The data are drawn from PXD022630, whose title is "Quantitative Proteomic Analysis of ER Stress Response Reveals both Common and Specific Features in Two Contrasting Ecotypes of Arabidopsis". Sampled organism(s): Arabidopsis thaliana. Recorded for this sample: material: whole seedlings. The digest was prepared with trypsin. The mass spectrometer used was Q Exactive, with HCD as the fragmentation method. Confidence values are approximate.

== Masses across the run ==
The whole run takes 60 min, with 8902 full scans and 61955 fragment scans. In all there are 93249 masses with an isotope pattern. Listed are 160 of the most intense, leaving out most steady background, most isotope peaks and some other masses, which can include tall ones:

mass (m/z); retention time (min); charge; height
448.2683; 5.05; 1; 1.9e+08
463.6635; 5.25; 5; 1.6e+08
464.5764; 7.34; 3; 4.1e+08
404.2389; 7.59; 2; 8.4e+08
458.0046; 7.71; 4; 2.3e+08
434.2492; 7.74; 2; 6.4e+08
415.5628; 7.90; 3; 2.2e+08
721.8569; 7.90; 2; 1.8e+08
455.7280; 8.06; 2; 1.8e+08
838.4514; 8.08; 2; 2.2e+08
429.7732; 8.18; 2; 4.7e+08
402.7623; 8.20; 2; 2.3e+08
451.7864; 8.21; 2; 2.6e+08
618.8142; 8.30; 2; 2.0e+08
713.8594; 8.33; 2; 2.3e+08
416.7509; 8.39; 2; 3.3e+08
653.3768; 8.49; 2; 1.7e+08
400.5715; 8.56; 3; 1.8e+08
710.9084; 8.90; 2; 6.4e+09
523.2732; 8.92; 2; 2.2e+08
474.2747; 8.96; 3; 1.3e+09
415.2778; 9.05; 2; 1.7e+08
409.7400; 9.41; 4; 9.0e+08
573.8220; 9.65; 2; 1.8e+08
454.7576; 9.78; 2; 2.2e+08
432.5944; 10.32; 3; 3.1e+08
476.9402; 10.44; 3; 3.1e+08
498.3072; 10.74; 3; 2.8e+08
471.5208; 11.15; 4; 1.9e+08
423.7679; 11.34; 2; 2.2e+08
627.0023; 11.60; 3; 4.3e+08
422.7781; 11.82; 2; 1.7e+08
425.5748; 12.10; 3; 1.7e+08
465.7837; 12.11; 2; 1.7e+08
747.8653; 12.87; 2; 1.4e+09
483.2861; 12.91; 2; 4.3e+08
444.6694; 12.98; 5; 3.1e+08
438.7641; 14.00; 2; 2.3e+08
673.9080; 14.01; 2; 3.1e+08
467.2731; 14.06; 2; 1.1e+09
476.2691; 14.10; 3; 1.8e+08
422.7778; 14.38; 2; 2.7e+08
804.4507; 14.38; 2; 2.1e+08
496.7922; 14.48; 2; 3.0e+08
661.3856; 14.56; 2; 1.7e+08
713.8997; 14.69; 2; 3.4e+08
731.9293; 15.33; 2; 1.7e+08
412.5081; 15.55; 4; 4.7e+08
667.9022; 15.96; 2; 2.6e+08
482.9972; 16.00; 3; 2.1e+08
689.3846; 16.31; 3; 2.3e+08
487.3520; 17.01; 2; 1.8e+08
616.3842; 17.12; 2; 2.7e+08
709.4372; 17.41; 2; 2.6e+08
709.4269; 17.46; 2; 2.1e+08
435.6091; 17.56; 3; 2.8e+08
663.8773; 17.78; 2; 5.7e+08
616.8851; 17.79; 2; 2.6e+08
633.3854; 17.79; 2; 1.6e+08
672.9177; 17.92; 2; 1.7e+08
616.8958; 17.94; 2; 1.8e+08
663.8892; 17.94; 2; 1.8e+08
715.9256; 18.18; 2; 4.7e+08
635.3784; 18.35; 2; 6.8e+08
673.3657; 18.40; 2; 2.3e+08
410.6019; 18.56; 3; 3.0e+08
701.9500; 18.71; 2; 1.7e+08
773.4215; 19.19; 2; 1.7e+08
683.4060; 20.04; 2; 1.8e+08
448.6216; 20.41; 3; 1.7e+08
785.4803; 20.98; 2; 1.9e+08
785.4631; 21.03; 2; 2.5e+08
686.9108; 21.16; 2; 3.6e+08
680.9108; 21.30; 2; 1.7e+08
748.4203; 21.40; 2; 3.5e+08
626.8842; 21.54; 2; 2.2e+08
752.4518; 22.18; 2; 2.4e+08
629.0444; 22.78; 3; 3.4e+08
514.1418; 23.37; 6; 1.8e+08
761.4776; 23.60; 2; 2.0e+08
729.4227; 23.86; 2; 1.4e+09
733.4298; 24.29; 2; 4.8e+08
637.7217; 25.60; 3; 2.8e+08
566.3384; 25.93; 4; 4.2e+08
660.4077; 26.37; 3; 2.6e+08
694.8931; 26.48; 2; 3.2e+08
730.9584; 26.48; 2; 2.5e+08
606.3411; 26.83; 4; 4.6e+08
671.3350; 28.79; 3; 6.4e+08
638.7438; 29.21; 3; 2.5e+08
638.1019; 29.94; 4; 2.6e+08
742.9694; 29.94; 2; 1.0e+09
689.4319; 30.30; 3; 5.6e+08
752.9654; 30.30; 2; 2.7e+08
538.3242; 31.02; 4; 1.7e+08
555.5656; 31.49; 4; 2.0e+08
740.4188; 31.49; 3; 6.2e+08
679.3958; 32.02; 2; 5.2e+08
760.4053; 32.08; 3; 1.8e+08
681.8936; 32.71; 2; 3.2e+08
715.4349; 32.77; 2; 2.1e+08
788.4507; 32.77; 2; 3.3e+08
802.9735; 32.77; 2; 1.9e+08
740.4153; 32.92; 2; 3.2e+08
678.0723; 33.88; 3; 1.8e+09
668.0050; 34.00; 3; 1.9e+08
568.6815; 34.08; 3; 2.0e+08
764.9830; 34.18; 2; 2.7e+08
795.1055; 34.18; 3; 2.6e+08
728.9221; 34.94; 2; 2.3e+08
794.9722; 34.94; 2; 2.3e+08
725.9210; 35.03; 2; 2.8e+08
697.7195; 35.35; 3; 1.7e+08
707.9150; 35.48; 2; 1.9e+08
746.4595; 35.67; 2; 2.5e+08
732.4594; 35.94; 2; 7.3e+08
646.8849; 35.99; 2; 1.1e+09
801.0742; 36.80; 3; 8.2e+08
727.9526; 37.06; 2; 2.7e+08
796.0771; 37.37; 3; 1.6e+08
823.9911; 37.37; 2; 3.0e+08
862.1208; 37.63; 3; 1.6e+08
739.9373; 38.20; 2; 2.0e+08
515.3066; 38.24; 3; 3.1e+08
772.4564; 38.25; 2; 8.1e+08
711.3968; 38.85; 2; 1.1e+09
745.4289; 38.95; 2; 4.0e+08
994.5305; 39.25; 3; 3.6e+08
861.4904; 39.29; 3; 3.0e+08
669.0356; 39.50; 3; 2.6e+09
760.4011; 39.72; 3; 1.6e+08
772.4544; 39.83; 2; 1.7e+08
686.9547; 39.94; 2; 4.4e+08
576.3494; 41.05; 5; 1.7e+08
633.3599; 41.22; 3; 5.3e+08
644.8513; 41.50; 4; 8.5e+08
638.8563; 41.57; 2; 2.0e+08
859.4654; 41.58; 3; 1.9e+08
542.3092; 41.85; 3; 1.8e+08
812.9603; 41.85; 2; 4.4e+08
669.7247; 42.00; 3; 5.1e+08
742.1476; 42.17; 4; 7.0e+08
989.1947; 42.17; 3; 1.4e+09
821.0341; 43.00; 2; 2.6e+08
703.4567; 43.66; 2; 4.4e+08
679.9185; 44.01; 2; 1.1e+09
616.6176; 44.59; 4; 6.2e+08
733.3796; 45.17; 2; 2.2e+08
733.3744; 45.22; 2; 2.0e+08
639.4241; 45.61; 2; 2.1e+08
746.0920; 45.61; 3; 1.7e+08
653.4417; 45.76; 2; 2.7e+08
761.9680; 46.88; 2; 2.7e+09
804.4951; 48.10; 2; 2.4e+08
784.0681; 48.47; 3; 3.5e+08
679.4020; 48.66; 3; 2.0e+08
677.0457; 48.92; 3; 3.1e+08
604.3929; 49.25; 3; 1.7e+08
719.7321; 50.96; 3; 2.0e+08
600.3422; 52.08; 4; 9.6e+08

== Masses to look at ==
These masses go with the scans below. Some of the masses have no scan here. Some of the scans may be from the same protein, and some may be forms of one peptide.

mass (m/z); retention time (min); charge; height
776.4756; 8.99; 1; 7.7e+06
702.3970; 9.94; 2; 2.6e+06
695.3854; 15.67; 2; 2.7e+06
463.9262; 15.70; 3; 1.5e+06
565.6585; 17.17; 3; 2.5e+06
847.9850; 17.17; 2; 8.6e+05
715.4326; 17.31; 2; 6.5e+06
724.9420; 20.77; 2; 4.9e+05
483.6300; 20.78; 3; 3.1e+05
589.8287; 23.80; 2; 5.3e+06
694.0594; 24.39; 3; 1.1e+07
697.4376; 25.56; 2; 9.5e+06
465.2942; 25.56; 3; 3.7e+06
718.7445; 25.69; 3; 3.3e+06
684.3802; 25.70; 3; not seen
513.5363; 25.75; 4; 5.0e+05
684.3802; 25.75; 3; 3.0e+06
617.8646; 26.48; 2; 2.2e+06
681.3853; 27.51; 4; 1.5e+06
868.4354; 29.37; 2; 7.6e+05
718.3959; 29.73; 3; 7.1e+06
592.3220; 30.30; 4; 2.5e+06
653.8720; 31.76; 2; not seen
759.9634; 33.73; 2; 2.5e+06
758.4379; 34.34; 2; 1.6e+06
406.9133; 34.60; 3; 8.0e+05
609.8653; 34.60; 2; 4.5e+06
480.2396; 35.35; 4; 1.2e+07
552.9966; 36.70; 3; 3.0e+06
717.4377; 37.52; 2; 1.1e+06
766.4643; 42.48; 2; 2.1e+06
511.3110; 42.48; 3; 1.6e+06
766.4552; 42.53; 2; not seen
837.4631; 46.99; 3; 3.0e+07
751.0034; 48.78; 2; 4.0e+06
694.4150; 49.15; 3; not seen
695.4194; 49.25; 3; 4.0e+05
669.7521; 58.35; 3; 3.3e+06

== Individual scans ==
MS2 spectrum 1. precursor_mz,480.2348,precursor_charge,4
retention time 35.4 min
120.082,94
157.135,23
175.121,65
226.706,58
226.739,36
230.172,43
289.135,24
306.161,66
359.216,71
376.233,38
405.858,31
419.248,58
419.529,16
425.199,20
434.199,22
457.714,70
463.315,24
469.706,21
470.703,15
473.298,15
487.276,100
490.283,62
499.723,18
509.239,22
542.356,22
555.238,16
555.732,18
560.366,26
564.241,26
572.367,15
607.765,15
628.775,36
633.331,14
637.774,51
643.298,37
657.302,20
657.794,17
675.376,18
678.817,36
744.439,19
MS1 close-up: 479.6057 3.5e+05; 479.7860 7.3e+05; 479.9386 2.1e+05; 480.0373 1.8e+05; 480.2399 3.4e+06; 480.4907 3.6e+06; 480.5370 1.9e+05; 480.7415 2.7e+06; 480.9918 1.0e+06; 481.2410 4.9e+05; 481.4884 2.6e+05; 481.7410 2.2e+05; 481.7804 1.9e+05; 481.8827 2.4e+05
Fragment ions: none
Best candidate: no reliable match

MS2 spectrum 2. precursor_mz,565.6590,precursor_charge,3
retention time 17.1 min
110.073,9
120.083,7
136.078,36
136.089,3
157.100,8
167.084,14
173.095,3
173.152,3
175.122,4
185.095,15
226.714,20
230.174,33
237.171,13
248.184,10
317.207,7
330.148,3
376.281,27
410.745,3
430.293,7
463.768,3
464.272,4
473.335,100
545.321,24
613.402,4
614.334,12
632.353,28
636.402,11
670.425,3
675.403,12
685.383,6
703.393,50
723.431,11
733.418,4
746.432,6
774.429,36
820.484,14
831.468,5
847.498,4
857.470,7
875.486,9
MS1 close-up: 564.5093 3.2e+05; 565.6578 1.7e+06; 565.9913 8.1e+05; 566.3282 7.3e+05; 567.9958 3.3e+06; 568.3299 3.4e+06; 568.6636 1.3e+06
Fragment ions:
m/z 376.281: y1+
m/z 473.335: y2+
m/z 237.171: y2++
m/z 636.402: y3+
m/z 723.431: y4+
m/z 820.484: y5+
m/z 410.745: y5++
m/z 317.207: b1+
m/z 430.293: b2+
m/z 545.321: b3+
m/z 632.353: b4+
m/z 703.393: b5+
m/z 774.429: b6+
m/z 875.486: b7+
m/z 685.383: b5-H2O+
m/z 857.470: b7-H2O+
m/z 675.403: a5+
m/z 746.432: a6+
m/z 157.100: int(PS-CO)
m/z 167.084: int(PS-H2O)
m/z 173.095: int(AT)
m/z 185.095: int(PS)
m/z 136.078: immonium Y
m/z 230.174: whole tag
Best candidate: [TMT6plex]-SIDSAATPSYPK[TMT6plex] - very high

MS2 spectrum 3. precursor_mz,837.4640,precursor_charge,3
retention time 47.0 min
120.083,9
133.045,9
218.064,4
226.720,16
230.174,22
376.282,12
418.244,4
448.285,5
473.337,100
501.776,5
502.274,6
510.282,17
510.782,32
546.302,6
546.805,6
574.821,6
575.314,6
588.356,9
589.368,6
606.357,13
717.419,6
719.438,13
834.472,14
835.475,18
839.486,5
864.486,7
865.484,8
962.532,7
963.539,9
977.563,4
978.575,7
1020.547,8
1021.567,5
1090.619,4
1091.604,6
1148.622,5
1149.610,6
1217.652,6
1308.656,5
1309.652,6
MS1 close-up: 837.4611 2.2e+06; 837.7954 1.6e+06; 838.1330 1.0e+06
Fragment ions:
m/z 376.282: y1+
m/z 473.337: y2+
m/z 588.356: y3+
m/z 717.419: y4+
m/z 864.486: y5+
m/z 977.563: y6+
m/z 448.285: b2+
m/z 606.357: b4+
m/z 719.438: b5+
m/z 834.472: b6+
m/z 962.532: b7+
m/z 218.064: int(GC[Carbamidomethyl])
m/z 120.083: immonium F
m/z 133.045: immonium C(cam)
m/z 230.174: whole tag
m/z 589.368: y3+ isotope
m/z 865.484: y5+ isotope
Best candidate: [TMT6plex]-FAGTLDQGAGC[Carbamidomethyl]LIIFEDPK[TMT6plex] - very high

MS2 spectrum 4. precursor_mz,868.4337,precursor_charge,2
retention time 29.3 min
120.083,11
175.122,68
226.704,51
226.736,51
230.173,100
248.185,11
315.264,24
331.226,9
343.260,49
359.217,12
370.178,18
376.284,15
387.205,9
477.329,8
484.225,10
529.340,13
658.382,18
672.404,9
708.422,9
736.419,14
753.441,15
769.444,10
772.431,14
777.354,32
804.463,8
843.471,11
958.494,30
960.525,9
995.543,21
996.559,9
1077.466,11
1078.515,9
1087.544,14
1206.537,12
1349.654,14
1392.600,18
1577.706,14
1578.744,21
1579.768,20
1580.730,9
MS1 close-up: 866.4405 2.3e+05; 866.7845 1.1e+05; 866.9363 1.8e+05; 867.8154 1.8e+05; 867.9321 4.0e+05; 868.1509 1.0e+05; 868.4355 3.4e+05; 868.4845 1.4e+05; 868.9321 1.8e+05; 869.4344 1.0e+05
Fragment ions:
m/z 175.122: y1+
m/z 387.205: y3+
m/z 777.354: y6+
m/z 1077.466: y9+
m/z 1206.537: y10+
m/z 1392.600: y11+
m/z 343.260: b1+
m/z 529.340: b2+
m/z 658.382: b3+
m/z 772.431: b4+
m/z 843.471: b5+
m/z 958.494: b6+
m/z 1087.544: b7+
m/z 370.178: y3-NH3+
m/z 484.225: y4-NH3+
m/z 315.264: a1+
m/z 120.083: immonium F
m/z 230.173: whole tag
Best candidate: [TMT6plex]-LWENADEFNPDR via the M+1 peak - very high

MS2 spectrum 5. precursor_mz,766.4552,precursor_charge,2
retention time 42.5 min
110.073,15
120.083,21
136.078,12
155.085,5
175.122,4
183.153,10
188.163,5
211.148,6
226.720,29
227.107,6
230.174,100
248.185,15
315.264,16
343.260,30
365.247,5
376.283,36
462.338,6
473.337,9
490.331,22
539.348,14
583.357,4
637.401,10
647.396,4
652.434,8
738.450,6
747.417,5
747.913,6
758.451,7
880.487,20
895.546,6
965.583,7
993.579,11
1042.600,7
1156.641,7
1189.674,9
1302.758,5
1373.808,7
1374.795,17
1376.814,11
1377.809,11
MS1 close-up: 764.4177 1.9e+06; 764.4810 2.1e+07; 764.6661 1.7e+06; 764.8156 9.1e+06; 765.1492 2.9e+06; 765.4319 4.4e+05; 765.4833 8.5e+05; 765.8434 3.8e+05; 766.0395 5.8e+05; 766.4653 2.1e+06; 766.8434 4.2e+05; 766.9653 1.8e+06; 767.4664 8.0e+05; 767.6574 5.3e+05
Fragment ions:
m/z 376.283: y1+
m/z 539.348: y2+
m/z 652.434: y3+
m/z 1042.600: y6+
m/z 1189.674: y7+
m/z 343.260: b1+
m/z 490.331: b2+
m/z 637.401: b3+
m/z 880.487: b5+
m/z 993.579: b6+
m/z 1156.641: b7+
m/z 315.264: a1+
m/z 462.338: a2+
m/z 965.583: a6+
m/z 120.083: immonium F
m/z 136.078: immonium Y
m/z 230.174: whole tag
Best candidate: [TMT6plex]-LFFENLYK[TMT6plex] - very high

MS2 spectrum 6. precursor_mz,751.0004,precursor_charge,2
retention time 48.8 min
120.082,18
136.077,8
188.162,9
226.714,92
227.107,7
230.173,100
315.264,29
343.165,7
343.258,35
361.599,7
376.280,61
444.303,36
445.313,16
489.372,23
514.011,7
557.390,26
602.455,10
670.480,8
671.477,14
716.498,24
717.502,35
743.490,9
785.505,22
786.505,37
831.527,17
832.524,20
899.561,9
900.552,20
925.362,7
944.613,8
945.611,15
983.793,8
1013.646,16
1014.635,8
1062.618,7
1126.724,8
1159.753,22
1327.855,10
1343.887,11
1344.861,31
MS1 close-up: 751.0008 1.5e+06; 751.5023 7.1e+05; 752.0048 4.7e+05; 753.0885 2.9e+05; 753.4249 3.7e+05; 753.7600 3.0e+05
Fragment ions:
m/z 376.280: y1+
m/z 489.372: y2+
m/z 602.455: y3+
m/z 716.498: y4+
m/z 831.527: y5+
m/z 944.613: y6+
m/z 343.258: b1+
m/z 444.303: b2+
m/z 557.390: b3+
m/z 670.480: b4+
m/z 785.505: b5+
m/z 899.561: b6+
m/z 315.264: a1+
m/z 343.165: int(IN[Deamidated]N)
m/z 230.173: whole tag
m/z 445.313: b2+ isotope
Best candidate: [TMT6plex]-LTIIN[Deamidated]NLLK[TMT6plex] - very high

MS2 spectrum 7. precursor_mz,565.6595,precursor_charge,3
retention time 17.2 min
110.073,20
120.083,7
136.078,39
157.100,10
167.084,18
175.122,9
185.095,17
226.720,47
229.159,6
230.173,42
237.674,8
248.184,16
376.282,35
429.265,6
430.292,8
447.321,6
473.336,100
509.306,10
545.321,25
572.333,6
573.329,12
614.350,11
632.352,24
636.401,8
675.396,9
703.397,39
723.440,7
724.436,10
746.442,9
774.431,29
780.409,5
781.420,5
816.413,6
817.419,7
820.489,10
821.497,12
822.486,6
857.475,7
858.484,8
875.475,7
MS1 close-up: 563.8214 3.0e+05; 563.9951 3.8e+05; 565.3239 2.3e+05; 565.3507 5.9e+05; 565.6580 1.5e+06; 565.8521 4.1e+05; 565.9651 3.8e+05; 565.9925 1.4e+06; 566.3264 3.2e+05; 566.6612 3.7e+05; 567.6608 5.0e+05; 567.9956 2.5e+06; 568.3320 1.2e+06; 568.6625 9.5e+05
The same precursor as scan 2 and at about the same time. The peaks in common include that scan's b5+, b6+, b7+, y1+, y2+, y3+, y4+ and y5+.
Fragment ions:
m/z 376.282: y1+
m/z 473.336: y2+
m/z 636.401: y3+
m/z 723.440: y4+
m/z 820.489: y5+
m/z 430.292: b2+
m/z 545.321: b3+
m/z 632.352: b4+
m/z 703.397: b5+
m/z 774.431: b6+
m/z 875.475: b7+
m/z 614.350: b4-H2O+
m/z 857.475: b7-H2O+
m/z 675.396: a5+
m/z 746.442: a6+
m/z 157.100: int(PS-CO)
m/z 167.084: int(PS-H2O)
m/z 185.095: int(PS)
m/z 136.078: immonium Y
m/z 230.173: whole tag
m/z 858.484: b7-H2O+ isotope
Best candidate: [TMT6plex]-SIDSAATPSYPK[TMT6plex] - very high

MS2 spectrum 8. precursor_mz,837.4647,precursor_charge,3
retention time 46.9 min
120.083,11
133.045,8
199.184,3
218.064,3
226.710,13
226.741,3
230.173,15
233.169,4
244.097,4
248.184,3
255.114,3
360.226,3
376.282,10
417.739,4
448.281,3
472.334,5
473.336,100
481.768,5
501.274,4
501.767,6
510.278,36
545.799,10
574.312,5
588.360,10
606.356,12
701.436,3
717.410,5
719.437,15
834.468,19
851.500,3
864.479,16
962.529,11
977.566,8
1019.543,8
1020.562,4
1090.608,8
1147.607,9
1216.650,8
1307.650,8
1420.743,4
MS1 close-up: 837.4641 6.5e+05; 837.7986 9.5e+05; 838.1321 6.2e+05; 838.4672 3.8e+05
Same precursor as scan 3 and at about the same time. The peaks in common include that scan's b6+, b7+, y1+, y2+, y3+, y4+, y5+ and y6+.
Fragment ions:
m/z 376.282: y1+
m/z 473.336: y2+
m/z 588.360: y3+
m/z 717.410: y4+
m/z 864.479: y5+
m/z 977.566: y6+
m/z 448.281: b2+
m/z 606.356: b4+
m/z 719.437: b5+
m/z 834.468: b6+
m/z 962.529: b7+
m/z 1019.543: b8+
m/z 1090.608: b9+
m/z 1147.607: b10+
m/z 1307.650: b11+
m/z 1420.743: b12+
m/z 701.436: b5-H2O+
m/z 218.064: int(GC[Carbamidomethyl])
m/z 244.097: int(DQ)
m/z 120.083: immonium F
m/z 133.045: immonium C(cam)
m/z 230.173: whole tag
m/z 1020.562: b8+ isotope
Best candidate: [TMT6plex]-FAGTLDQGAGC[Carbamidomethyl]LIIFEDPK[TMT6plex] - very high

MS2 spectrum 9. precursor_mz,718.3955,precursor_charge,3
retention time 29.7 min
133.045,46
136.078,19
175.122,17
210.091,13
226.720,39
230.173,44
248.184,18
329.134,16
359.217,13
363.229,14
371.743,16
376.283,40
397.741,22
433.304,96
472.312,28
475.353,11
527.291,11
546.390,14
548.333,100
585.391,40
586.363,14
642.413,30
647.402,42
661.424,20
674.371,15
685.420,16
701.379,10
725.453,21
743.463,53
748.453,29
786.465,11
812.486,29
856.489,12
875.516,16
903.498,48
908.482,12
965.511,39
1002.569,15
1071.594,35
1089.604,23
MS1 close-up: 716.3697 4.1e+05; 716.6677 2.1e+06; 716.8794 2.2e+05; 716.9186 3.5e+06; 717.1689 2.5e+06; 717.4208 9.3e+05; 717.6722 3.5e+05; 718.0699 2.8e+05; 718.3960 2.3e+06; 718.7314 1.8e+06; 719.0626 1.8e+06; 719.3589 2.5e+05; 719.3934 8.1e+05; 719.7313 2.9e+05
Fragment ions:
m/z 376.283: y1+
m/z 433.304: y2+
m/z 548.333: y3+
m/z 647.402: y4+
m/z 748.453: y5+
m/z 908.482: y6+
m/z 965.511: y7+
m/z 359.217: b1+
m/z 472.312: b2+
m/z 585.391: b3+
m/z 642.413: b4+
m/z 743.463: b5+
m/z 903.498: b6+
m/z 1002.569: b7+
m/z 1089.604: b8+
m/z 725.453: b5-H2O+
m/z 1071.594: b8-H2O+
m/z 133.045: immonium C(cam)
m/z 230.173: whole tag
Best candidate: [TMT6plex]-EILGTC[Carbamidomethyl]VSVGC[Carbamidomethyl]TVDGK[TMT6plex] - very high
Further peaks fit a co-eluting peptide: [TMT6plex]-LDQVTSNQYTIDAVK[TMT6plex]/3 at m/z 718.41, with y2+ 475.353, y3+ 546.390, y4+ 661.424, b4+ 685.420, b5+ 786.465

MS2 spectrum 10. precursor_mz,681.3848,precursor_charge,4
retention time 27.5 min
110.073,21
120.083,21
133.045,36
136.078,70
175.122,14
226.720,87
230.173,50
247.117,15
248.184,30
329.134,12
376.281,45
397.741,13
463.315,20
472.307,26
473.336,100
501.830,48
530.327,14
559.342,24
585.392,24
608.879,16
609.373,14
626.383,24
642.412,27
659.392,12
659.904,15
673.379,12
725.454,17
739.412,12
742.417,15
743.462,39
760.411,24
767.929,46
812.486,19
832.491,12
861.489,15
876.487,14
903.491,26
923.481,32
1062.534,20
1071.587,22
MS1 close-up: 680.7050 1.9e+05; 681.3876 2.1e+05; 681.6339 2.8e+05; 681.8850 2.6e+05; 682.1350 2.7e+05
Compared with scan 9, the neutral mass is about 569.35 Da heavier. Shared peaks include scan 9's b2+, b3+, b4+, b5+, b6+ and y1+.
Fragment ions:
m/z 376.281: y1+
m/z 473.336: y2+
m/z 501.830: y5++
m/z 559.342: y6++
m/z 608.879: y7++
m/z 739.412: y9++
m/z 767.929: y10++
m/z 472.307: b2+
m/z 585.392: b3+
m/z 642.412: b4+
m/z 743.462: b5+
m/z 903.491: b6+
m/z 725.454: b5-H2O+
m/z 1071.587: b8-H2O+
m/z 530.327: int(DGK[TMT6plex])
m/z 133.045: immonium C(cam)
m/z 230.173: whole tag
m/z 609.373: y7++ isotope
Best candidate: [TMT6plex]-EILGTC[Carbamidomethyl]VSVGC[Carbamidomethyl]TVDGK[TMT6plex]DPK[TMT6plex] - very high

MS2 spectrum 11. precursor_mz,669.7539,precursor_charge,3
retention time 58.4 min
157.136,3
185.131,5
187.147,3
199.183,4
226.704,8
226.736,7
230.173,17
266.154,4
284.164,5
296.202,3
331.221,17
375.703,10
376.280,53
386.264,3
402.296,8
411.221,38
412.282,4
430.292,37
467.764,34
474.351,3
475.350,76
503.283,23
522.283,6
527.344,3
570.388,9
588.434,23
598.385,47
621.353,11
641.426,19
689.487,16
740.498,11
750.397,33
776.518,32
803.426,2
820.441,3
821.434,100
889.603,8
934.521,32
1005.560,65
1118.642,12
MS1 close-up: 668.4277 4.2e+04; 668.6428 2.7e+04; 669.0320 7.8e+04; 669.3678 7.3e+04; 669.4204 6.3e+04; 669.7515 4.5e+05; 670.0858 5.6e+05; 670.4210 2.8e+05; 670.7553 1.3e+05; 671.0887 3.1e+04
Fragment ions:
m/z 376.280: y1+
m/z 475.350: y2+
m/z 588.434: y3+
m/z 689.487: y4+
m/z 776.518: y5+
m/z 889.603: y6+
m/z 522.283: b2+
m/z 621.353: b3+
m/z 750.397: b4+
m/z 821.434: b5+
m/z 934.521: b6+
m/z 1005.560: b7+
m/z 1118.642: b8+
m/z 803.426: b5-H2O+
m/z 331.221: a1+
m/z 157.136: int(AL-CO)
m/z 185.131: int(AL)
m/z 230.173: whole tag
Best candidate: [TMT6plex]-EYVEALALLSTLVK[TMT6plex] - very high

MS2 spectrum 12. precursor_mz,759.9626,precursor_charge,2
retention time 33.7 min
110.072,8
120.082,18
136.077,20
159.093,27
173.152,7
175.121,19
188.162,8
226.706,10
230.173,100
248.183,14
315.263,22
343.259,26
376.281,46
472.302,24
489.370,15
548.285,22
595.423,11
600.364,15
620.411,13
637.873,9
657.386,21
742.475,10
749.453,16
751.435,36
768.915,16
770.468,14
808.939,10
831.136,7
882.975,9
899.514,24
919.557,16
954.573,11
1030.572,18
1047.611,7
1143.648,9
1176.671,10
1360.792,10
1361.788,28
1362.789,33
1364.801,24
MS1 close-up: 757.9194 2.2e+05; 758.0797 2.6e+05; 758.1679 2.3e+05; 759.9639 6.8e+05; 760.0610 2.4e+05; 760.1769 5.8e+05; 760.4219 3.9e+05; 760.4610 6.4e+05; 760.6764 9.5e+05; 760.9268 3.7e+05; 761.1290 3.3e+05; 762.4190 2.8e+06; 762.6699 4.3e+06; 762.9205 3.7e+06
Fragment ions:
m/z 376.281: y1+
m/z 489.370: y2+
m/z 620.411: y3+
m/z 749.453: y4+
m/z 919.557: y6+
m/z 1047.611: y7+
m/z 1176.671: y8+
m/z 343.259: b1+
m/z 472.302: b2+
m/z 600.364: b3+
m/z 657.386: b4+
m/z 770.468: b5+
m/z 899.514: b6+
m/z 1030.572: b7+
m/z 1143.648: b8+
m/z 315.263: a1+
m/z 742.475: a5+
m/z 751.435: precursor-NH3++
m/z 230.173: whole tag
Best candidate: [TMT6plex]-LEQGIEMLK[TMT6plex] - very high

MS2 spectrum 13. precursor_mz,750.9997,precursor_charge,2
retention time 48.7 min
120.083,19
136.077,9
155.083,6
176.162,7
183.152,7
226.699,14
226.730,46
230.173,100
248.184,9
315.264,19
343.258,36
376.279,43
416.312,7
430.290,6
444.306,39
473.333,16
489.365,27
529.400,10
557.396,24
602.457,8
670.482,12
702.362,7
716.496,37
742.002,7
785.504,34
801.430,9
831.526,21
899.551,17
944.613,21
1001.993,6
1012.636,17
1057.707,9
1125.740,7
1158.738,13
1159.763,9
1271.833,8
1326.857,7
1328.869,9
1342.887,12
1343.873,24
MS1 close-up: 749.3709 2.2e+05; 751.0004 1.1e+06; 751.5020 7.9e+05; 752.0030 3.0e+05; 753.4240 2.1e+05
The same precursor as scan 6 and at about the same time. Shared peaks include scan 6's b5+, b6+, y1+, y2+, y3+, y4+, y5+ and y6+.
Fragment ions:
m/z 376.279: y1+
m/z 489.365: y2+
m/z 602.457: y3+
m/z 716.496: y4+
m/z 831.526: y5+
m/z 944.613: y6+
m/z 1057.707: y7+
m/z 1158.738: y8+
m/z 343.258: b1+
m/z 444.306: b2+
m/z 557.396: b3+
m/z 670.482: b4+
m/z 785.504: b5+
m/z 899.551: b6+
m/z 1012.636: b7+
m/z 1125.740: b8+
m/z 315.264: a1+
m/z 416.312: a2+
m/z 529.400: a3+
m/z 742.002: precursor-H2O++
m/z 230.173: whole tag
Best candidate: [TMT6plex]-LTIIN[Deamidated]NLLK[TMT6plex] - very high

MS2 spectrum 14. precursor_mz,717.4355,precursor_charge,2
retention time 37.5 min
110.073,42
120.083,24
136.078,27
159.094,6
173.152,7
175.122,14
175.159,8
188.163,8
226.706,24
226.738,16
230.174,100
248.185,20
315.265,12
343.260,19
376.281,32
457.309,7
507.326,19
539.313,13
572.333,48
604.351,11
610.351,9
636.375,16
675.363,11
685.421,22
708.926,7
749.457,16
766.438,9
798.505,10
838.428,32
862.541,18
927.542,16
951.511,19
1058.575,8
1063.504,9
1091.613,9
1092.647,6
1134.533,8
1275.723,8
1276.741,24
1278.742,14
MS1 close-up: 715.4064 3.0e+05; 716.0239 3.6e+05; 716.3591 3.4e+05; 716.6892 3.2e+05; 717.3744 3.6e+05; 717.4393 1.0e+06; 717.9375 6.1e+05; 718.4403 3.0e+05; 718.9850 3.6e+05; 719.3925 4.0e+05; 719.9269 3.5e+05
Fragment ions:
m/z 376.281: y1+
m/z 507.326: y2+
m/z 636.375: y3+
m/z 749.457: y4+
m/z 862.541: y5+
m/z 1091.613: y7+
m/z 343.260: b1+
m/z 457.309: b2+
m/z 572.333: b3+
m/z 685.421: b4+
m/z 798.505: b5+
m/z 927.542: b6+
m/z 315.265: a1+
m/z 708.926: precursor-NH3++
m/z 230.174: whole tag
Best candidate: [TMT6plex]-LNDILEMK[TMT6plex] - very high

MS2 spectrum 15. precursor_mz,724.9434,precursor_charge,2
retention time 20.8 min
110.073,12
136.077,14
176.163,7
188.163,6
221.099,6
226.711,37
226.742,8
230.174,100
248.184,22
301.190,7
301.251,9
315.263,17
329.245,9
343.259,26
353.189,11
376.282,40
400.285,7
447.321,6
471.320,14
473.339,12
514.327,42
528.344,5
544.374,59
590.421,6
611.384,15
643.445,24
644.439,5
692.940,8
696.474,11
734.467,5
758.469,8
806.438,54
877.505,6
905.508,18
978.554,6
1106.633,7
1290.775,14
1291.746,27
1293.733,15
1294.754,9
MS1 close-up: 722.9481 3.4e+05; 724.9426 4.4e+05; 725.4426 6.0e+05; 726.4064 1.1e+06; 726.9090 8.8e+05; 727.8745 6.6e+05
Fragment ions:
m/z 376.282: y1+
m/z 447.321: y2+
m/z 544.374: y3+
m/z 643.445: y4+
m/z 758.469: y5+
m/z 978.554: y7+
m/z 1106.633: y8+
m/z 343.259: b1+
m/z 471.320: b2+
m/z 528.344: b3+
m/z 806.438: b5+
m/z 905.508: b6+
m/z 315.263: a1+
m/z 877.505: a6+
m/z 221.099: int(GY)
m/z 136.077: immonium Y
m/z 230.174: whole tag
m/z 644.439: y4+ isotope
Best candidate: [TMT6plex]-IQGYDVPAK[TMT6plex] - very high

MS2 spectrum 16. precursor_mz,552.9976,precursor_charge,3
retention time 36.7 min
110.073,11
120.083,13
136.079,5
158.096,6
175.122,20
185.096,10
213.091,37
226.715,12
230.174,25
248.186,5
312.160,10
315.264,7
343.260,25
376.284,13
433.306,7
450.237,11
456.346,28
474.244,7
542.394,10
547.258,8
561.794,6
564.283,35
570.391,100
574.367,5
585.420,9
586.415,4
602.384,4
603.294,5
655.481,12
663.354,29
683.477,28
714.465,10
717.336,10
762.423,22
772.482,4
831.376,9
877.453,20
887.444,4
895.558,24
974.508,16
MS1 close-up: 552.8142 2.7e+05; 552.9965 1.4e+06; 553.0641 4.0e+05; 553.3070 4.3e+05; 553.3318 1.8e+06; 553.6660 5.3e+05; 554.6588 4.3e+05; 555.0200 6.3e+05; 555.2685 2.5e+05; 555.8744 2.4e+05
Fragment ions:
m/z 175.122: y1+
m/z 450.237: y4+
m/z 564.283: y5+
m/z 663.354: y6+
m/z 762.423: y7+
m/z 877.453: y8+
m/z 974.508: y9+
m/z 343.260: b1+
m/z 456.346: b2+
m/z 570.391: b3+
m/z 683.477: b4+
m/z 895.558: b6+
m/z 158.096: y1-NH3+
m/z 547.258: y5-NH3+
m/z 315.264: a1+
m/z 542.394: a3+
m/z 655.481: a4+
m/z 185.096: int(PD-CO)
m/z 213.091: int(PD)
m/z 312.160: int(PDV)
m/z 230.174: whole tag
Best candidate: [TMT6plex]-LLNLPDVVNSSTR - very high

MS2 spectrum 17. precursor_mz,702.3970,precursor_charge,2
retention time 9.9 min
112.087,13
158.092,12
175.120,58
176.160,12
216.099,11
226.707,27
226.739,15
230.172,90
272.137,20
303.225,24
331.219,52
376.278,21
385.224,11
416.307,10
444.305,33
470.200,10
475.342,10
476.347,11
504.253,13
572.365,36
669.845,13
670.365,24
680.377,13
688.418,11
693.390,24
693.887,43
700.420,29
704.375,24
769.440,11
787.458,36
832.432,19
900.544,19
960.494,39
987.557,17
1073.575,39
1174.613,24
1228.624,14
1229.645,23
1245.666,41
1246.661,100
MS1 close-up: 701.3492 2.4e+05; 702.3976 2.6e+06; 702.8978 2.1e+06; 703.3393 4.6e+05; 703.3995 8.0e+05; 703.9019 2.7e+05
Fragment ions:
m/z 175.120: y1+
m/z 504.253: y4+
m/z 704.375: y6+
m/z 832.432: y7+
m/z 960.494: y8+
m/z 1073.575: y9+
m/z 331.219: b1+
m/z 444.305: b2+
m/z 572.365: b3+
m/z 700.420: b4+
m/z 787.458: b5+
m/z 900.544: b6+
m/z 987.557: b7+
m/z 158.092: y1-NH3+
m/z 272.137: y2-NH3+
m/z 769.440: b5-H2O+
m/z 303.225: a1+
m/z 416.307: a2+
m/z 693.390: precursor-H2O++
m/z 693.887: precursor-NH3++
m/z 216.099: int(QS)
m/z 112.087: immonium R-NH3
m/z 230.172: whole tag
Best candidate: [TMT6plex]-TLQQSLSQNR - high

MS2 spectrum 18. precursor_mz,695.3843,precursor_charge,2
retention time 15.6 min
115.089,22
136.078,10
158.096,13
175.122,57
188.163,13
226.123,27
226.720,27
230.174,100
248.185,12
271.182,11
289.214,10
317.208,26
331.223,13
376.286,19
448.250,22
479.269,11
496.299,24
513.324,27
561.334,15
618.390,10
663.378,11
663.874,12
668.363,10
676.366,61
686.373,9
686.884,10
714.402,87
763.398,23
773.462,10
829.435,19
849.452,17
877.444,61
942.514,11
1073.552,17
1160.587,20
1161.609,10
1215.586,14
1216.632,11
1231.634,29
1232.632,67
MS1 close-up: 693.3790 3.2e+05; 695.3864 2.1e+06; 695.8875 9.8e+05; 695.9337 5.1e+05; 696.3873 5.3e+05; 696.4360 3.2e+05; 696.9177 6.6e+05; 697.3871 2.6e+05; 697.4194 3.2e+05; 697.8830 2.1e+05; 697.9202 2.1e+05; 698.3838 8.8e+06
Fragment ions:
m/z 175.122: y1+
m/z 513.324: y4+
m/z 714.402: y6+
m/z 829.435: y7+
m/z 942.514: y8+
m/z 1073.552: y9+
m/z 317.208: b1+
m/z 448.250: b2+
m/z 561.334: b3+
m/z 676.366: b4+
m/z 763.398: b5+
m/z 877.444: b6+
m/z 158.096: y1-NH3+
m/z 271.182: y2-NH3+
m/z 496.299: y4-NH3+
m/z 289.214: a1+
m/z 849.452: a6+
m/z 686.373: precursor-H2O++
m/z 226.123: int(PQ)
m/z 230.174: whole tag
m/z 686.884: precursor-H2O++ isotope
Best candidate: [TMT6plex]-SMLDSNPQLR - very high

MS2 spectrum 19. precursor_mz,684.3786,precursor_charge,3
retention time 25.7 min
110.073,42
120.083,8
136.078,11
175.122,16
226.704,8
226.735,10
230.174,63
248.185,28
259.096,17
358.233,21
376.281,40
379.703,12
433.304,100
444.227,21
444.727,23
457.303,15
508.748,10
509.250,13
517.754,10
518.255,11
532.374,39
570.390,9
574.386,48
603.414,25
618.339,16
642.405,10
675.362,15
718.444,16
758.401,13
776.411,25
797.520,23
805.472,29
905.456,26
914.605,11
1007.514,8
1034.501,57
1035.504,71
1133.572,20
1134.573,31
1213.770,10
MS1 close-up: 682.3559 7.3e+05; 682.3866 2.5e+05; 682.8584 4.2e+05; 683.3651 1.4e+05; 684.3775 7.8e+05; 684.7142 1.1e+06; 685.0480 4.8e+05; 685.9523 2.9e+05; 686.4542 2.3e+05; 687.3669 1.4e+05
Fragment ions:
m/z 376.281: y1+
m/z 433.304: y2+
m/z 532.374: y3+
m/z 603.414: y4+
m/z 718.444: y5+
m/z 805.472: y6+
m/z 618.339: b4+
m/z 675.362: b5+
m/z 776.411: b6+
m/z 905.456: b7+
m/z 1034.501: b8+
m/z 1133.572: b9+
m/z 758.401: b6-H2O+
m/z 259.096: int(EE)
m/z 230.174: whole tag
m/z 1035.504: b8+ isotope
Best candidate: [TMT6plex]-ATSEGTEEVISDAVGK[TMT6plex] - very high

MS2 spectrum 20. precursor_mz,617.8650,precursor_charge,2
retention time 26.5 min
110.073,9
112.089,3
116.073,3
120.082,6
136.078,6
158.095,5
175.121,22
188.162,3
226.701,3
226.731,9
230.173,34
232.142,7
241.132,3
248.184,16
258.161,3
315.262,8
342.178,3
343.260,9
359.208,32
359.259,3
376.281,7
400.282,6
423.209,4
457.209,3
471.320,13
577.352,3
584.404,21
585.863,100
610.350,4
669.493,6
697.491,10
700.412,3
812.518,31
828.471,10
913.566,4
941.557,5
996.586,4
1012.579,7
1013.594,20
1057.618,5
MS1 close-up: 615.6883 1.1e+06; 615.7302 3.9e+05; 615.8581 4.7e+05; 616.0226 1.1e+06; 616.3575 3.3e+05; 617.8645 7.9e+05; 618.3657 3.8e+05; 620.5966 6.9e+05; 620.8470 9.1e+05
Fragment ions:
m/z 175.121: y1+
m/z 423.209: y3+
m/z 343.260: b1+
m/z 400.282: b2+
m/z 471.320: b3+
m/z 584.404: b4+
m/z 697.491: b5+
m/z 812.518: b6+
m/z 913.566: b7+
m/z 158.095: y1-NH3+
m/z 258.161: y2-CH4SO+
m/z 359.208: y3-CH4SO+
m/z 700.412: y6-CH4SO+
m/z 828.471: y8-CH4SO+
m/z 315.262: a1+
m/z 669.493: a5+
m/z 585.863: precursor-CH4SO++
m/z 112.089: immonium R-NH3
m/z 230.173: whole tag
Best candidate: [TMT6plex]-LGALIDTM[Oxidation]R - very high

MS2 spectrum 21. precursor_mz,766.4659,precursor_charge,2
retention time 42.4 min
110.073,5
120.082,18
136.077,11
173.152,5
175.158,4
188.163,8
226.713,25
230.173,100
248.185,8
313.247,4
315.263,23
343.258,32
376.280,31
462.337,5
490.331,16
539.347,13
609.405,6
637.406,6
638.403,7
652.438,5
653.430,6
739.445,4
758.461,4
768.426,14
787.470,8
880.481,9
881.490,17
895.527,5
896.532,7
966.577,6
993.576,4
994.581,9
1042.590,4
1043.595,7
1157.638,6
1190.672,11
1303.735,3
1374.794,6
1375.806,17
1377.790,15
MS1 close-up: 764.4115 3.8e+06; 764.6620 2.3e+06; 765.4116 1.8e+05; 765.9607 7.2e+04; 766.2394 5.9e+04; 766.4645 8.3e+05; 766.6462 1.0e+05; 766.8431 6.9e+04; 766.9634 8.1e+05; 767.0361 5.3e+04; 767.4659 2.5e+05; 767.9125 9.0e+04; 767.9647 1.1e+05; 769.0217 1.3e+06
The same precursor as scan 5 and at about the same time. Recurring here: that scan's b2+, b3+, b5+, b6+, y1+, y2+, y3+ and y6+.
Fragment ions:
m/z 376.280: y1+
m/z 539.347: y2+
m/z 652.438: y3+
m/z 895.527: y5+
m/z 1042.590: y6+
m/z 343.258: b1+
m/z 490.331: b2+
m/z 637.406: b3+
m/z 880.481: b5+
m/z 993.576: b6+
m/z 315.263: a1+
m/z 462.337: a2+
m/z 609.405: a3+
m/z 120.082: immonium F
m/z 136.077: immonium Y
m/z 230.173: whole tag
Best candidate: [TMT6plex]-LFFENLYK[TMT6plex] - very high

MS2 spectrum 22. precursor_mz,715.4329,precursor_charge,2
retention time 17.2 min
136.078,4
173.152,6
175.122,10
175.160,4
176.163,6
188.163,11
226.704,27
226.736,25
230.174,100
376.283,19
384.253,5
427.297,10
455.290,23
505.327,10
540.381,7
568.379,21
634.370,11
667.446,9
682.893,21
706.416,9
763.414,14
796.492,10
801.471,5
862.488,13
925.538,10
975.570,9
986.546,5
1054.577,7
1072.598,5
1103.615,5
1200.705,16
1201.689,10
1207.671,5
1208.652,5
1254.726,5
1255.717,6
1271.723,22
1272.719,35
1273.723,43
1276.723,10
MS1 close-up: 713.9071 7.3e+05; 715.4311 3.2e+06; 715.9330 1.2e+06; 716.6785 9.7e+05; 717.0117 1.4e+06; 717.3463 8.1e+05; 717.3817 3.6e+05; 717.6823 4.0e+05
Fragment ions:
m/z 376.283: y1+
m/z 505.327: y2+
m/z 634.370: y3+
m/z 763.414: y4+
m/z 862.488: y5+
m/z 975.570: y6+
m/z 1103.615: y8+
m/z 384.253: b2+
m/z 455.290: b3+
m/z 568.379: b4+
m/z 667.446: b5+
m/z 796.492: b6+
m/z 925.538: b7+
m/z 1054.577: b8+
m/z 427.297: a3+
m/z 540.381: a4+
m/z 706.416: precursor-H2O++
m/z 230.174: whole tag
Best candidate: [TMT6plex]-PGAIVEEEK[TMT6plex] - very high

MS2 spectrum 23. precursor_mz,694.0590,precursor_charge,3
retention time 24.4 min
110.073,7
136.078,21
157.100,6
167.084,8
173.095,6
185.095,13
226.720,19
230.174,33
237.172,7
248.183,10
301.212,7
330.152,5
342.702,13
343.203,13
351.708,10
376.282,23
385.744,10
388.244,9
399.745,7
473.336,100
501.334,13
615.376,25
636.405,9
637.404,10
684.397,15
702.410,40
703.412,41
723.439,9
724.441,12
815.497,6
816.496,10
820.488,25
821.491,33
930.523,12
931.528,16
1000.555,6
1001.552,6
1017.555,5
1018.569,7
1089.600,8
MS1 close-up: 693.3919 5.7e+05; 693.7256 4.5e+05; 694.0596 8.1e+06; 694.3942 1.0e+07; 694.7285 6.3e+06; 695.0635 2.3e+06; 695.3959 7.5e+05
Compared with scan 7, this peptide measures about 385.20 Da heavier. Shared peaks include scan 7's y1+, y2+, y3+, y4+ and y5+. Shifted by that mass: that scan's b2+ to 815.497 (b6+ here), b3+ to 930.523 (b7+ here), b4+ to 1017.555 (b8+ here).
Fragment ions:
m/z 376.282: y1+
m/z 473.336: y2+
m/z 237.172: y2++
m/z 636.405: y3+
m/z 723.439: y4+
m/z 820.488: y5+
m/z 301.212: b1+
m/z 388.244: b2+
m/z 501.334: b3+
m/z 615.376: b4+
m/z 702.410: b5+
m/z 815.497: b6+
m/z 930.523: b7+
m/z 1017.555: b8+
m/z 684.397: b5-H2O+
m/z 157.100: int(PS-CO)
m/z 167.084: int(PS-H2O)
m/z 173.095: int(AT)
m/z 185.095: int(PS)
m/z 136.078: immonium Y
m/z 230.174: whole tag
Best candidate: [TMT6plex]-ASINSIDSAATPSYPK[TMT6plex] - very high

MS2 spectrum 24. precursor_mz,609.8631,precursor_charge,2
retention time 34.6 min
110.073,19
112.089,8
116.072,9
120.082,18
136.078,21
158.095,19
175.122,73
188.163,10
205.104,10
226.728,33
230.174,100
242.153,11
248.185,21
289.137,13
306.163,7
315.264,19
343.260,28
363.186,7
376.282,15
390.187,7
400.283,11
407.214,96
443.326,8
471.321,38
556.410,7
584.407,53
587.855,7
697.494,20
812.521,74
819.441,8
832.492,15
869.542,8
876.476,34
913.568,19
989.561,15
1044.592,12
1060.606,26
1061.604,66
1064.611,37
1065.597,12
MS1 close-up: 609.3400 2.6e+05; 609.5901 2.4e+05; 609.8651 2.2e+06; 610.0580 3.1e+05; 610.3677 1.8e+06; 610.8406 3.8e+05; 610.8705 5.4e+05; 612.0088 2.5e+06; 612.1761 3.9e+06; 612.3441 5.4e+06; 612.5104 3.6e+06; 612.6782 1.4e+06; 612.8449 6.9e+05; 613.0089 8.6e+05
Relative to scan 20, this peptide measures about 16.00 Da lighter. The peaks in common include that scan's b1+, b2+, b3+, b4+, b5+, b6+, b7+ and y1+. Moved by the same mass: scan 20's y3+ to 407.214.
Fragment ions:
m/z 175.122: y1+
m/z 306.163: y2+
m/z 407.214: y3+
m/z 876.476: y8+
m/z 343.260: b1+
m/z 400.283: b2+
m/z 471.321: b3+
m/z 584.407: b4+
m/z 697.494: b5+
m/z 812.521: b6+
m/z 913.568: b7+
m/z 158.095: y1-NH3+
m/z 289.137: y2-NH3+
m/z 390.187: y3-NH3+
m/z 315.264: a1+
m/z 443.326: a3+
m/z 556.410: a4+
m/z 242.153: int(GAL)
m/z 112.089: immonium R-NH3
m/z 230.174: whole tag
Best candidate: [TMT6plex]-LGALIDTMR - very high

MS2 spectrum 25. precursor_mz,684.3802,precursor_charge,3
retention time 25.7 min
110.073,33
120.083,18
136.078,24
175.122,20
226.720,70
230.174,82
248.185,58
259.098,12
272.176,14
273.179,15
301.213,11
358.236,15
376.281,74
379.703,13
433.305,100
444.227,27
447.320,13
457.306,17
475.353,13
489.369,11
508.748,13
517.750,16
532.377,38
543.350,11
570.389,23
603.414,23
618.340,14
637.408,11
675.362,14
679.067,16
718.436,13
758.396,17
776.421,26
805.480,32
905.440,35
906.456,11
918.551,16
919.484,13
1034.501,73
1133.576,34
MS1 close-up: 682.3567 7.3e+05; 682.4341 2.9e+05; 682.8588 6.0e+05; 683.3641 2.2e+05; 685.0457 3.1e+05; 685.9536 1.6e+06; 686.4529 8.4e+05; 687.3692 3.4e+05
The same precursor as scan 19 and at about the same time. Shared peaks include that scan's b8+, b9+, y1+, y2+, y3+, y4+, y5+ and y6+.
Fragment ions:
m/z 376.281: y1+
m/z 433.305: y2+
m/z 532.377: y3+
m/z 603.414: y4+
m/z 718.436: y5+
m/z 805.480: y6+
m/z 918.551: y7+
m/z 301.213: b1+
m/z 618.340: b4+
m/z 675.362: b5+
m/z 776.421: b6+
m/z 905.440: b7+
m/z 1034.501: b8+
m/z 1133.576: b9+
m/z 758.396: b6-H2O+
m/z 259.098: int(EE)
m/z 230.174: whole tag
m/z 906.456: b7+ isotope
Best candidate: [TMT6plex]-ATSEGTEEVISDAVGK[TMT6plex] - very high

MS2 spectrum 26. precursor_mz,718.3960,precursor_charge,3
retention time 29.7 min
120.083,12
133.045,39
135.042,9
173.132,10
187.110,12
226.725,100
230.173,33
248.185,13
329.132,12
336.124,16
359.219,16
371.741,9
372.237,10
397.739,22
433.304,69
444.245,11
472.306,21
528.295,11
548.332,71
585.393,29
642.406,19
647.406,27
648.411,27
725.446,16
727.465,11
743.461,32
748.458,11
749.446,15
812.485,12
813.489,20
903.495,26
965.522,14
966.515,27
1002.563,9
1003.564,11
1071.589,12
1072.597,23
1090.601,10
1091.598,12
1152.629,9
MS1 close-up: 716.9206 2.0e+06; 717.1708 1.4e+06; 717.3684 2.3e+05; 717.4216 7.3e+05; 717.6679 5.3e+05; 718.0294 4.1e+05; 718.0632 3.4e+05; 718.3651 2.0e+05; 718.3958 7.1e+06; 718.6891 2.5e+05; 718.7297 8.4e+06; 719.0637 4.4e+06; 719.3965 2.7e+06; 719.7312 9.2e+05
The same precursor as scan 9 and at about the same time. Recurring here: scan 9's b5+, b6+, b7+, y2+, y3+, y4+, y5+ and y7+.
Fragment ions:
m/z 433.304: y2+
m/z 548.332: y3+
m/z 647.406: y4+
m/z 748.458: y5+
m/z 965.522: y7+
m/z 359.219: b1+
m/z 472.306: b2+
m/z 585.393: b3+
m/z 642.406: b4+
m/z 743.461: b5+
m/z 903.495: b6+
m/z 1002.563: b7+
m/z 725.446: b5-H2O+
m/z 1071.589: b8-H2O+
m/z 187.110: int(VS)
m/z 133.045: immonium C(cam)
m/z 230.173: whole tag
m/z 1003.564: b7+ isotope
Best candidate: [TMT6plex]-EILGTC[Carbamidomethyl]VSVGC[Carbamidomethyl]TVDGK[TMT6plex] - very high

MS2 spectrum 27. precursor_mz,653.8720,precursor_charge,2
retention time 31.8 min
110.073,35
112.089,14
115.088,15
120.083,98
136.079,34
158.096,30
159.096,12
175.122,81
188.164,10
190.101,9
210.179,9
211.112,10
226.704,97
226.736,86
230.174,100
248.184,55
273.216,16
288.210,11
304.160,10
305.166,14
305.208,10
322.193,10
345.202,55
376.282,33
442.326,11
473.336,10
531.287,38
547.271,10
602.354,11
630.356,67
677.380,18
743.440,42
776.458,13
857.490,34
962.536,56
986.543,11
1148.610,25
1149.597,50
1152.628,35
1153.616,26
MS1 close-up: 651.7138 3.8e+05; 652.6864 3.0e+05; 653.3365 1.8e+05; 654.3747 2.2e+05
Fragment ions:
m/z 175.122: y1+
m/z 322.193: y2+
m/z 677.380: y5+
m/z 776.458: y6+
m/z 962.536: y7+
m/z 345.202: b1+
m/z 531.287: b2+
m/z 630.356: b3+
m/z 743.440: b4+
m/z 857.490: b5+
m/z 158.096: y1-NH3+
m/z 305.166: y2-NH3+
m/z 547.271: y4-NH3+
m/z 602.354: a3+
m/z 112.089: immonium R-NH3
m/z 120.083: immonium F
m/z 159.096: immonium W
m/z 230.174: whole tag
Best candidate: [TMT6plex]-DWVLNQFR - very high

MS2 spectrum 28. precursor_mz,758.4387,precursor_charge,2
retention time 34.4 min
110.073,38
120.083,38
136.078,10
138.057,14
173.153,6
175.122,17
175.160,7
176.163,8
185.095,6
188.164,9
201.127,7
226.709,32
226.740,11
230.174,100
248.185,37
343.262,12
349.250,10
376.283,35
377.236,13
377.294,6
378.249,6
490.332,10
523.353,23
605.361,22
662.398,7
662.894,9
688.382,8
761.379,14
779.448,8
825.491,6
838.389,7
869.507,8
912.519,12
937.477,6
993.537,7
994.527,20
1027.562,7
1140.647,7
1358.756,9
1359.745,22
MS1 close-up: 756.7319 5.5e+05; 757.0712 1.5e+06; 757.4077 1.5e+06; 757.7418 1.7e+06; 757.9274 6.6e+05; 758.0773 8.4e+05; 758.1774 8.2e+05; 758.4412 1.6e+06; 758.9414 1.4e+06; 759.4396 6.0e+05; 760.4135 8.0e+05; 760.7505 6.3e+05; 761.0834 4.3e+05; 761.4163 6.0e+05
Fragment ions:
m/z 376.283: y1+
m/z 523.353: y2+
m/z 490.332: b2+
m/z 605.361: b3+
m/z 349.250: a1+
m/z 120.083: immonium F
m/z 230.174: whole tag
Best candidate: [TMT6plex]-FLDSSVDFK[TMT6plex] - very high

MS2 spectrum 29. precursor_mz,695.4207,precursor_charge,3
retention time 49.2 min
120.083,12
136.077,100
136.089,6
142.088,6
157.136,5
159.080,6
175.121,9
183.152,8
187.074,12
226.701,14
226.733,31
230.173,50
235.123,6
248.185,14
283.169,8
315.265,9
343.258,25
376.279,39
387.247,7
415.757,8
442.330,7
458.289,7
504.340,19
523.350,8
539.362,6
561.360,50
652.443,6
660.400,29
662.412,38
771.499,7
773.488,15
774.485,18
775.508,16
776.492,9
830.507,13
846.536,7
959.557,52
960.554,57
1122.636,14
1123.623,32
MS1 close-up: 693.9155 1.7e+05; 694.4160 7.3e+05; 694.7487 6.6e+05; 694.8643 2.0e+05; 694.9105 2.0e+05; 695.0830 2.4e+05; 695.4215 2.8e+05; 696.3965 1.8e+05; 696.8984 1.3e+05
Fragment ions:
m/z 376.279: y1+
m/z 504.340: y2+
m/z 561.360: y3+
m/z 662.412: y4+
m/z 775.508: y5+
m/z 846.536: y6+
m/z 343.258: b1+
m/z 660.400: b4+
m/z 773.488: b5+
m/z 830.507: b6+
m/z 959.557: b7+
m/z 1122.636: b8+
m/z 315.265: a1+
m/z 159.080: int(TG)
m/z 187.074: int(GE)
m/z 136.077: immonium Y
m/z 230.173: whole tag
m/z 774.485: b5+ isotope
m/z 960.554: b7+ isotope
m/z 1123.623: b8+ isotope
Best candidate: [TMT6plex]-LPGYLGEYLALTGQK[TMT6plex] via the M+3 peak - very high

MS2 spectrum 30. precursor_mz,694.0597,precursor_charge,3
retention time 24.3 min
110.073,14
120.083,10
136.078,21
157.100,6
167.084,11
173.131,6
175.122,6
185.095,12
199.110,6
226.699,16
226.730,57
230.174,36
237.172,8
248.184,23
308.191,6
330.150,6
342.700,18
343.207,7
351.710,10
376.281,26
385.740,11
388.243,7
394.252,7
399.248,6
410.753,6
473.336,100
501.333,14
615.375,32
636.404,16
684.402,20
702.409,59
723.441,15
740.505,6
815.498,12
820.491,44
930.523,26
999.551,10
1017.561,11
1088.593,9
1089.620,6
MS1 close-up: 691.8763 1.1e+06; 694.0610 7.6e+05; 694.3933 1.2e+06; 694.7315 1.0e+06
The same precursor as scan 23 and at about the same time. Recurring here: scan 23's b7+, b8+, y1+, y2+, y2++, y3+, y4+ and y5+.
Fragment ions:
m/z 376.281: y1+
m/z 473.336: y2+
m/z 237.172: y2++
m/z 636.404: y3+
m/z 723.441: y4+
m/z 820.491: y5+
m/z 410.753: y5++
m/z 388.243: b2+
m/z 501.333: b3+
m/z 615.375: b4+
m/z 702.409: b5+
m/z 815.498: b6+
m/z 930.523: b7+
m/z 1017.561: b8+
m/z 1088.593: b9+
m/z 684.402: b5-H2O+
m/z 999.551: b8-H2O+
m/z 157.100: int(PS-CO)
m/z 167.084: int(PS-H2O)
m/z 185.095: int(PS)
m/z 199.110: int(TP)
m/z 136.078: immonium Y
m/z 230.174: whole tag
Best candidate: [TMT6plex]-ASINSIDSAATPSYPK[TMT6plex] - very high

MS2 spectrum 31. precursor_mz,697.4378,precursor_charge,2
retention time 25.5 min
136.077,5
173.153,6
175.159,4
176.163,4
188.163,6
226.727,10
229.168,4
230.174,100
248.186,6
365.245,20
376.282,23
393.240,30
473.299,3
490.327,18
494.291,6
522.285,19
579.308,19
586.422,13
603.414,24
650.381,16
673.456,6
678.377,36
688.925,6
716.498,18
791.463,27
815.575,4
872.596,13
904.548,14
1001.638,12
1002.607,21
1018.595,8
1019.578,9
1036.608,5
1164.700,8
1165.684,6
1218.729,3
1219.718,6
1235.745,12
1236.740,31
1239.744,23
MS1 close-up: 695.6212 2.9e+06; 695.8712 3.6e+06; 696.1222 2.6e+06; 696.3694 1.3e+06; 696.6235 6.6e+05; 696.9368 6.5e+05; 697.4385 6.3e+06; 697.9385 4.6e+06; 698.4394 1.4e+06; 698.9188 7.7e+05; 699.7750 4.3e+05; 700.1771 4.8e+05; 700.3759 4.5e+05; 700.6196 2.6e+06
Fragment ions:
m/z 376.282: y1+
m/z 490.327: y2+
m/z 603.414: y3+
m/z 716.498: y4+
m/z 815.575: y5+
m/z 872.596: y6+
m/z 1001.638: y7+
m/z 393.240: b1+
m/z 522.285: b2+
m/z 579.308: b3+
m/z 678.377: b4+
m/z 791.463: b5+
m/z 904.548: b6+
m/z 1018.595: b7+
m/z 473.299: y2-NH3+
m/z 365.245: a1+
m/z 494.291: a2+
m/z 650.381: a4+
m/z 688.925: precursor-NH3++
m/z 136.077: immonium Y
m/z 230.174: whole tag
Best candidate: [TMT6plex]-YEGVILNK[TMT6plex] - very high

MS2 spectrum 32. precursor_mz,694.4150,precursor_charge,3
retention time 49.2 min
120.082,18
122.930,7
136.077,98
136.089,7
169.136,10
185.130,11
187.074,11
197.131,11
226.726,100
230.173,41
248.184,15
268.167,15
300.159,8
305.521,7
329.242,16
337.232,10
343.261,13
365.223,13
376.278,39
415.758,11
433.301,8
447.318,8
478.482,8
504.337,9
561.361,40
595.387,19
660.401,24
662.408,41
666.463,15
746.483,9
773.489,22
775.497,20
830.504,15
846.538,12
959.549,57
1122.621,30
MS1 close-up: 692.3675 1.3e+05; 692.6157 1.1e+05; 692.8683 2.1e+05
Fragment ions:
m/z 376.278: y1+
m/z 504.337: y2+
m/z 561.361: y3+
m/z 662.408: y4+
m/z 775.497: y5+
m/z 846.538: y6+
m/z 343.261: b1+
m/z 660.401: b4+
m/z 773.489: b5+
m/z 830.504: b6+
m/z 959.549: b7+
m/z 1122.621: b8+
m/z 185.130: int(LA)
m/z 187.074: int(GE)
m/z 300.159: int(LGE)
m/z 136.077: immonium Y
m/z 230.173: whole tag
Best candidate: [TMT6plex]-LPGYLGEYLALTGQK[TMT6plex] - very high

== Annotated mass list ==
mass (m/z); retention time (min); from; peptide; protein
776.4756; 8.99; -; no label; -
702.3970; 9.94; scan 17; [TMT6plex]-TLQQSLSQNR; DSK2B
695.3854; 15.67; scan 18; [TMT6plex]-SMLDSNPQLR; DSK2B
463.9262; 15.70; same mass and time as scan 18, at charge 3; [TMT6plex]-SMLDSNPQLR; DSK2B
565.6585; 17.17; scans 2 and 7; [TMT6plex]-SIDSAATPSYPK[TMT6plex]; ACR12
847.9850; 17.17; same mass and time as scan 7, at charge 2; [TMT6plex]-SIDSAATPSYPK[TMT6plex]; ACR12
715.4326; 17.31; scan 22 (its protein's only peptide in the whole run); [TMT6plex]-PGAIVEEEK[TMT6plex]; At1g33040 (rests on one peptide)
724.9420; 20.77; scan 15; [TMT6plex]-IQGYDVPAK[TMT6plex]; CYP71B15
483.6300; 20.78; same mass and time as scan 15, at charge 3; [TMT6plex]-IQGYDVPAK[TMT6plex]; CYP71B15
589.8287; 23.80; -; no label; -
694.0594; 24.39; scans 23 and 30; [TMT6plex]-ASINSIDSAATPSYPK[TMT6plex]; ACR12
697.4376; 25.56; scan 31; [TMT6plex]-YEGVILNK[TMT6plex]; RPL11A (or a close relative)
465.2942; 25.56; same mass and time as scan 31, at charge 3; [TMT6plex]-YEGVILNK[TMT6plex]; RPL11A (or a close relative)
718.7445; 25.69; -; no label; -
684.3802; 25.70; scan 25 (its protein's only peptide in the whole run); [TMT6plex]-ATSEGTEEVISDAVGK[TMT6plex]; VPS39 (rests on one peptide)
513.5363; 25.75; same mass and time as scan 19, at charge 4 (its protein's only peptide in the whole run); [TMT6plex]-ATSEGTEEVISDAVGK[TMT6plex]; VPS39 (rests on one peptide)
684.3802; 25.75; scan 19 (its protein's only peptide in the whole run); [TMT6plex]-ATSEGTEEVISDAVGK[TMT6plex]; VPS39 (rests on one peptide)
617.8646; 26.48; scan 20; [TMT6plex]-LGALIDTM[Oxidation]R; ACR12
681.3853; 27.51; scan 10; [TMT6plex]-EILGTC[Carbamidomethyl]VSVGC[Carbamidomethyl]TVDGK[TMT6plex]DPK[TMT6plex]; RPL12A (or a close relative)
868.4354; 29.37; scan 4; [TMT6plex]-LWENADEFNPDR via the M+1 peak; CYP71B15
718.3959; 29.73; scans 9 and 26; [TMT6plex]-EILGTC[Carbamidomethyl]VSVGC[Carbamidomethyl]TVDGK[TMT6plex]; RPL12A (or a close relative)
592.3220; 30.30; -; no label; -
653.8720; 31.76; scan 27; [TMT6plex]-DWVLNQFR; RH40
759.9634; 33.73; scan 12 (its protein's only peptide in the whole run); [TMT6plex]-LEQGIEMLK[TMT6plex]; YTH domain-containing family protein (A0A384LL64) (rests on one peptide)
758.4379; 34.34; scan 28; [TMT6plex]-FLDSSVDFK[TMT6plex]; CYP71B15
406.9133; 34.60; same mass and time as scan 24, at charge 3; [TMT6plex]-LGALIDTMR; ACR12
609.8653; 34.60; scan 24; [TMT6plex]-LGALIDTMR; ACR12
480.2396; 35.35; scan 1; no label; -
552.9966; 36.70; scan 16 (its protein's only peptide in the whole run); [TMT6plex]-LLNLPDVVNSSTR; OXA1L (rests on one peptide)
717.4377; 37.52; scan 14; [TMT6plex]-LNDILEMK[TMT6plex]; RH40 (or a close relative)
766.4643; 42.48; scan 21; [TMT6plex]-LFFENLYK[TMT6plex]; At4g31810
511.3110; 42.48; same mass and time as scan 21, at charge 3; [TMT6plex]-LFFENLYK[TMT6plex]; At4g31810
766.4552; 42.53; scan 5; [TMT6plex]-LFFENLYK[TMT6plex]; At4g31810
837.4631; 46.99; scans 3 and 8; [TMT6plex]-FAGTLDQGAGC[Carbamidomethyl]LIIFEDPK[TMT6plex]; RPN6
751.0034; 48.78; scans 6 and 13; [TMT6plex]-LTIIN[Deamidated]NLLK[TMT6plex]; ACR12
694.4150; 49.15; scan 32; [TMT6plex]-LPGYLGEYLALTGQK[TMT6plex]; At4g31810
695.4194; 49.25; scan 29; [TMT6plex]-LPGYLGEYLALTGQK[TMT6plex] via the M+3 peak; At4g31810
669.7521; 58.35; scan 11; [TMT6plex]-EYVEALALLSTLVK[TMT6plex]; RPN6

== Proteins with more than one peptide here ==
- Scans 2, 6, 7, 13, 20, 23, 24 and 30: 4 peptides of ACT domain-containing protein ACR12 (ACR12, Q9LZ23). These scans cover residues 69-84, 118-126 and 173-181 of its 301 residues.
- Scans 3, 8 and 11: 2 peptides of 26S proteasome non-ATPase regulatory subunit 11 homolog (RPN6, Q9LP45). These scans cover residues 139-152 and 370-388 of its 419 residues.
- Scans 4, 15 and 28: 3 peptides of Bifunctional dihydrocamalexate synthase/camalexin synthase (CYP71B15, Q9LW27). These scans cover residues 380-388 and 404-424 of its 490 residues.
- Scans 5, 21, 29 and 32: 2 peptides of Small ribosomal subunit protein mS47 (At4g31810, Q8RXN4). These scans cover residues 121-128 and 192-206 of its 409 residues.
- Scans 9, 10 and 26: 2 peptides of Large ribosomal subunit protein uL11z (RPL12A, P50883). These scans cover residues 132-150 of its 166 residues. Each could also come from a close relative.
- Scans 14 and 27: 2 peptides of DEAD-box ATP-dependent RNA helicase 40 (RH40, Q9SQV1). These scans cover residues 568-575 and 719-726 of its 1088 residues. 1 of the peptides could also come from a close relative.
- Scans 17 and 18: 2 peptides of Ubiquitin domain-containing protein DSK2b (DSK2B, Q9SII8). These scans cover residues 419-428 and 451-460 of its 551 residues.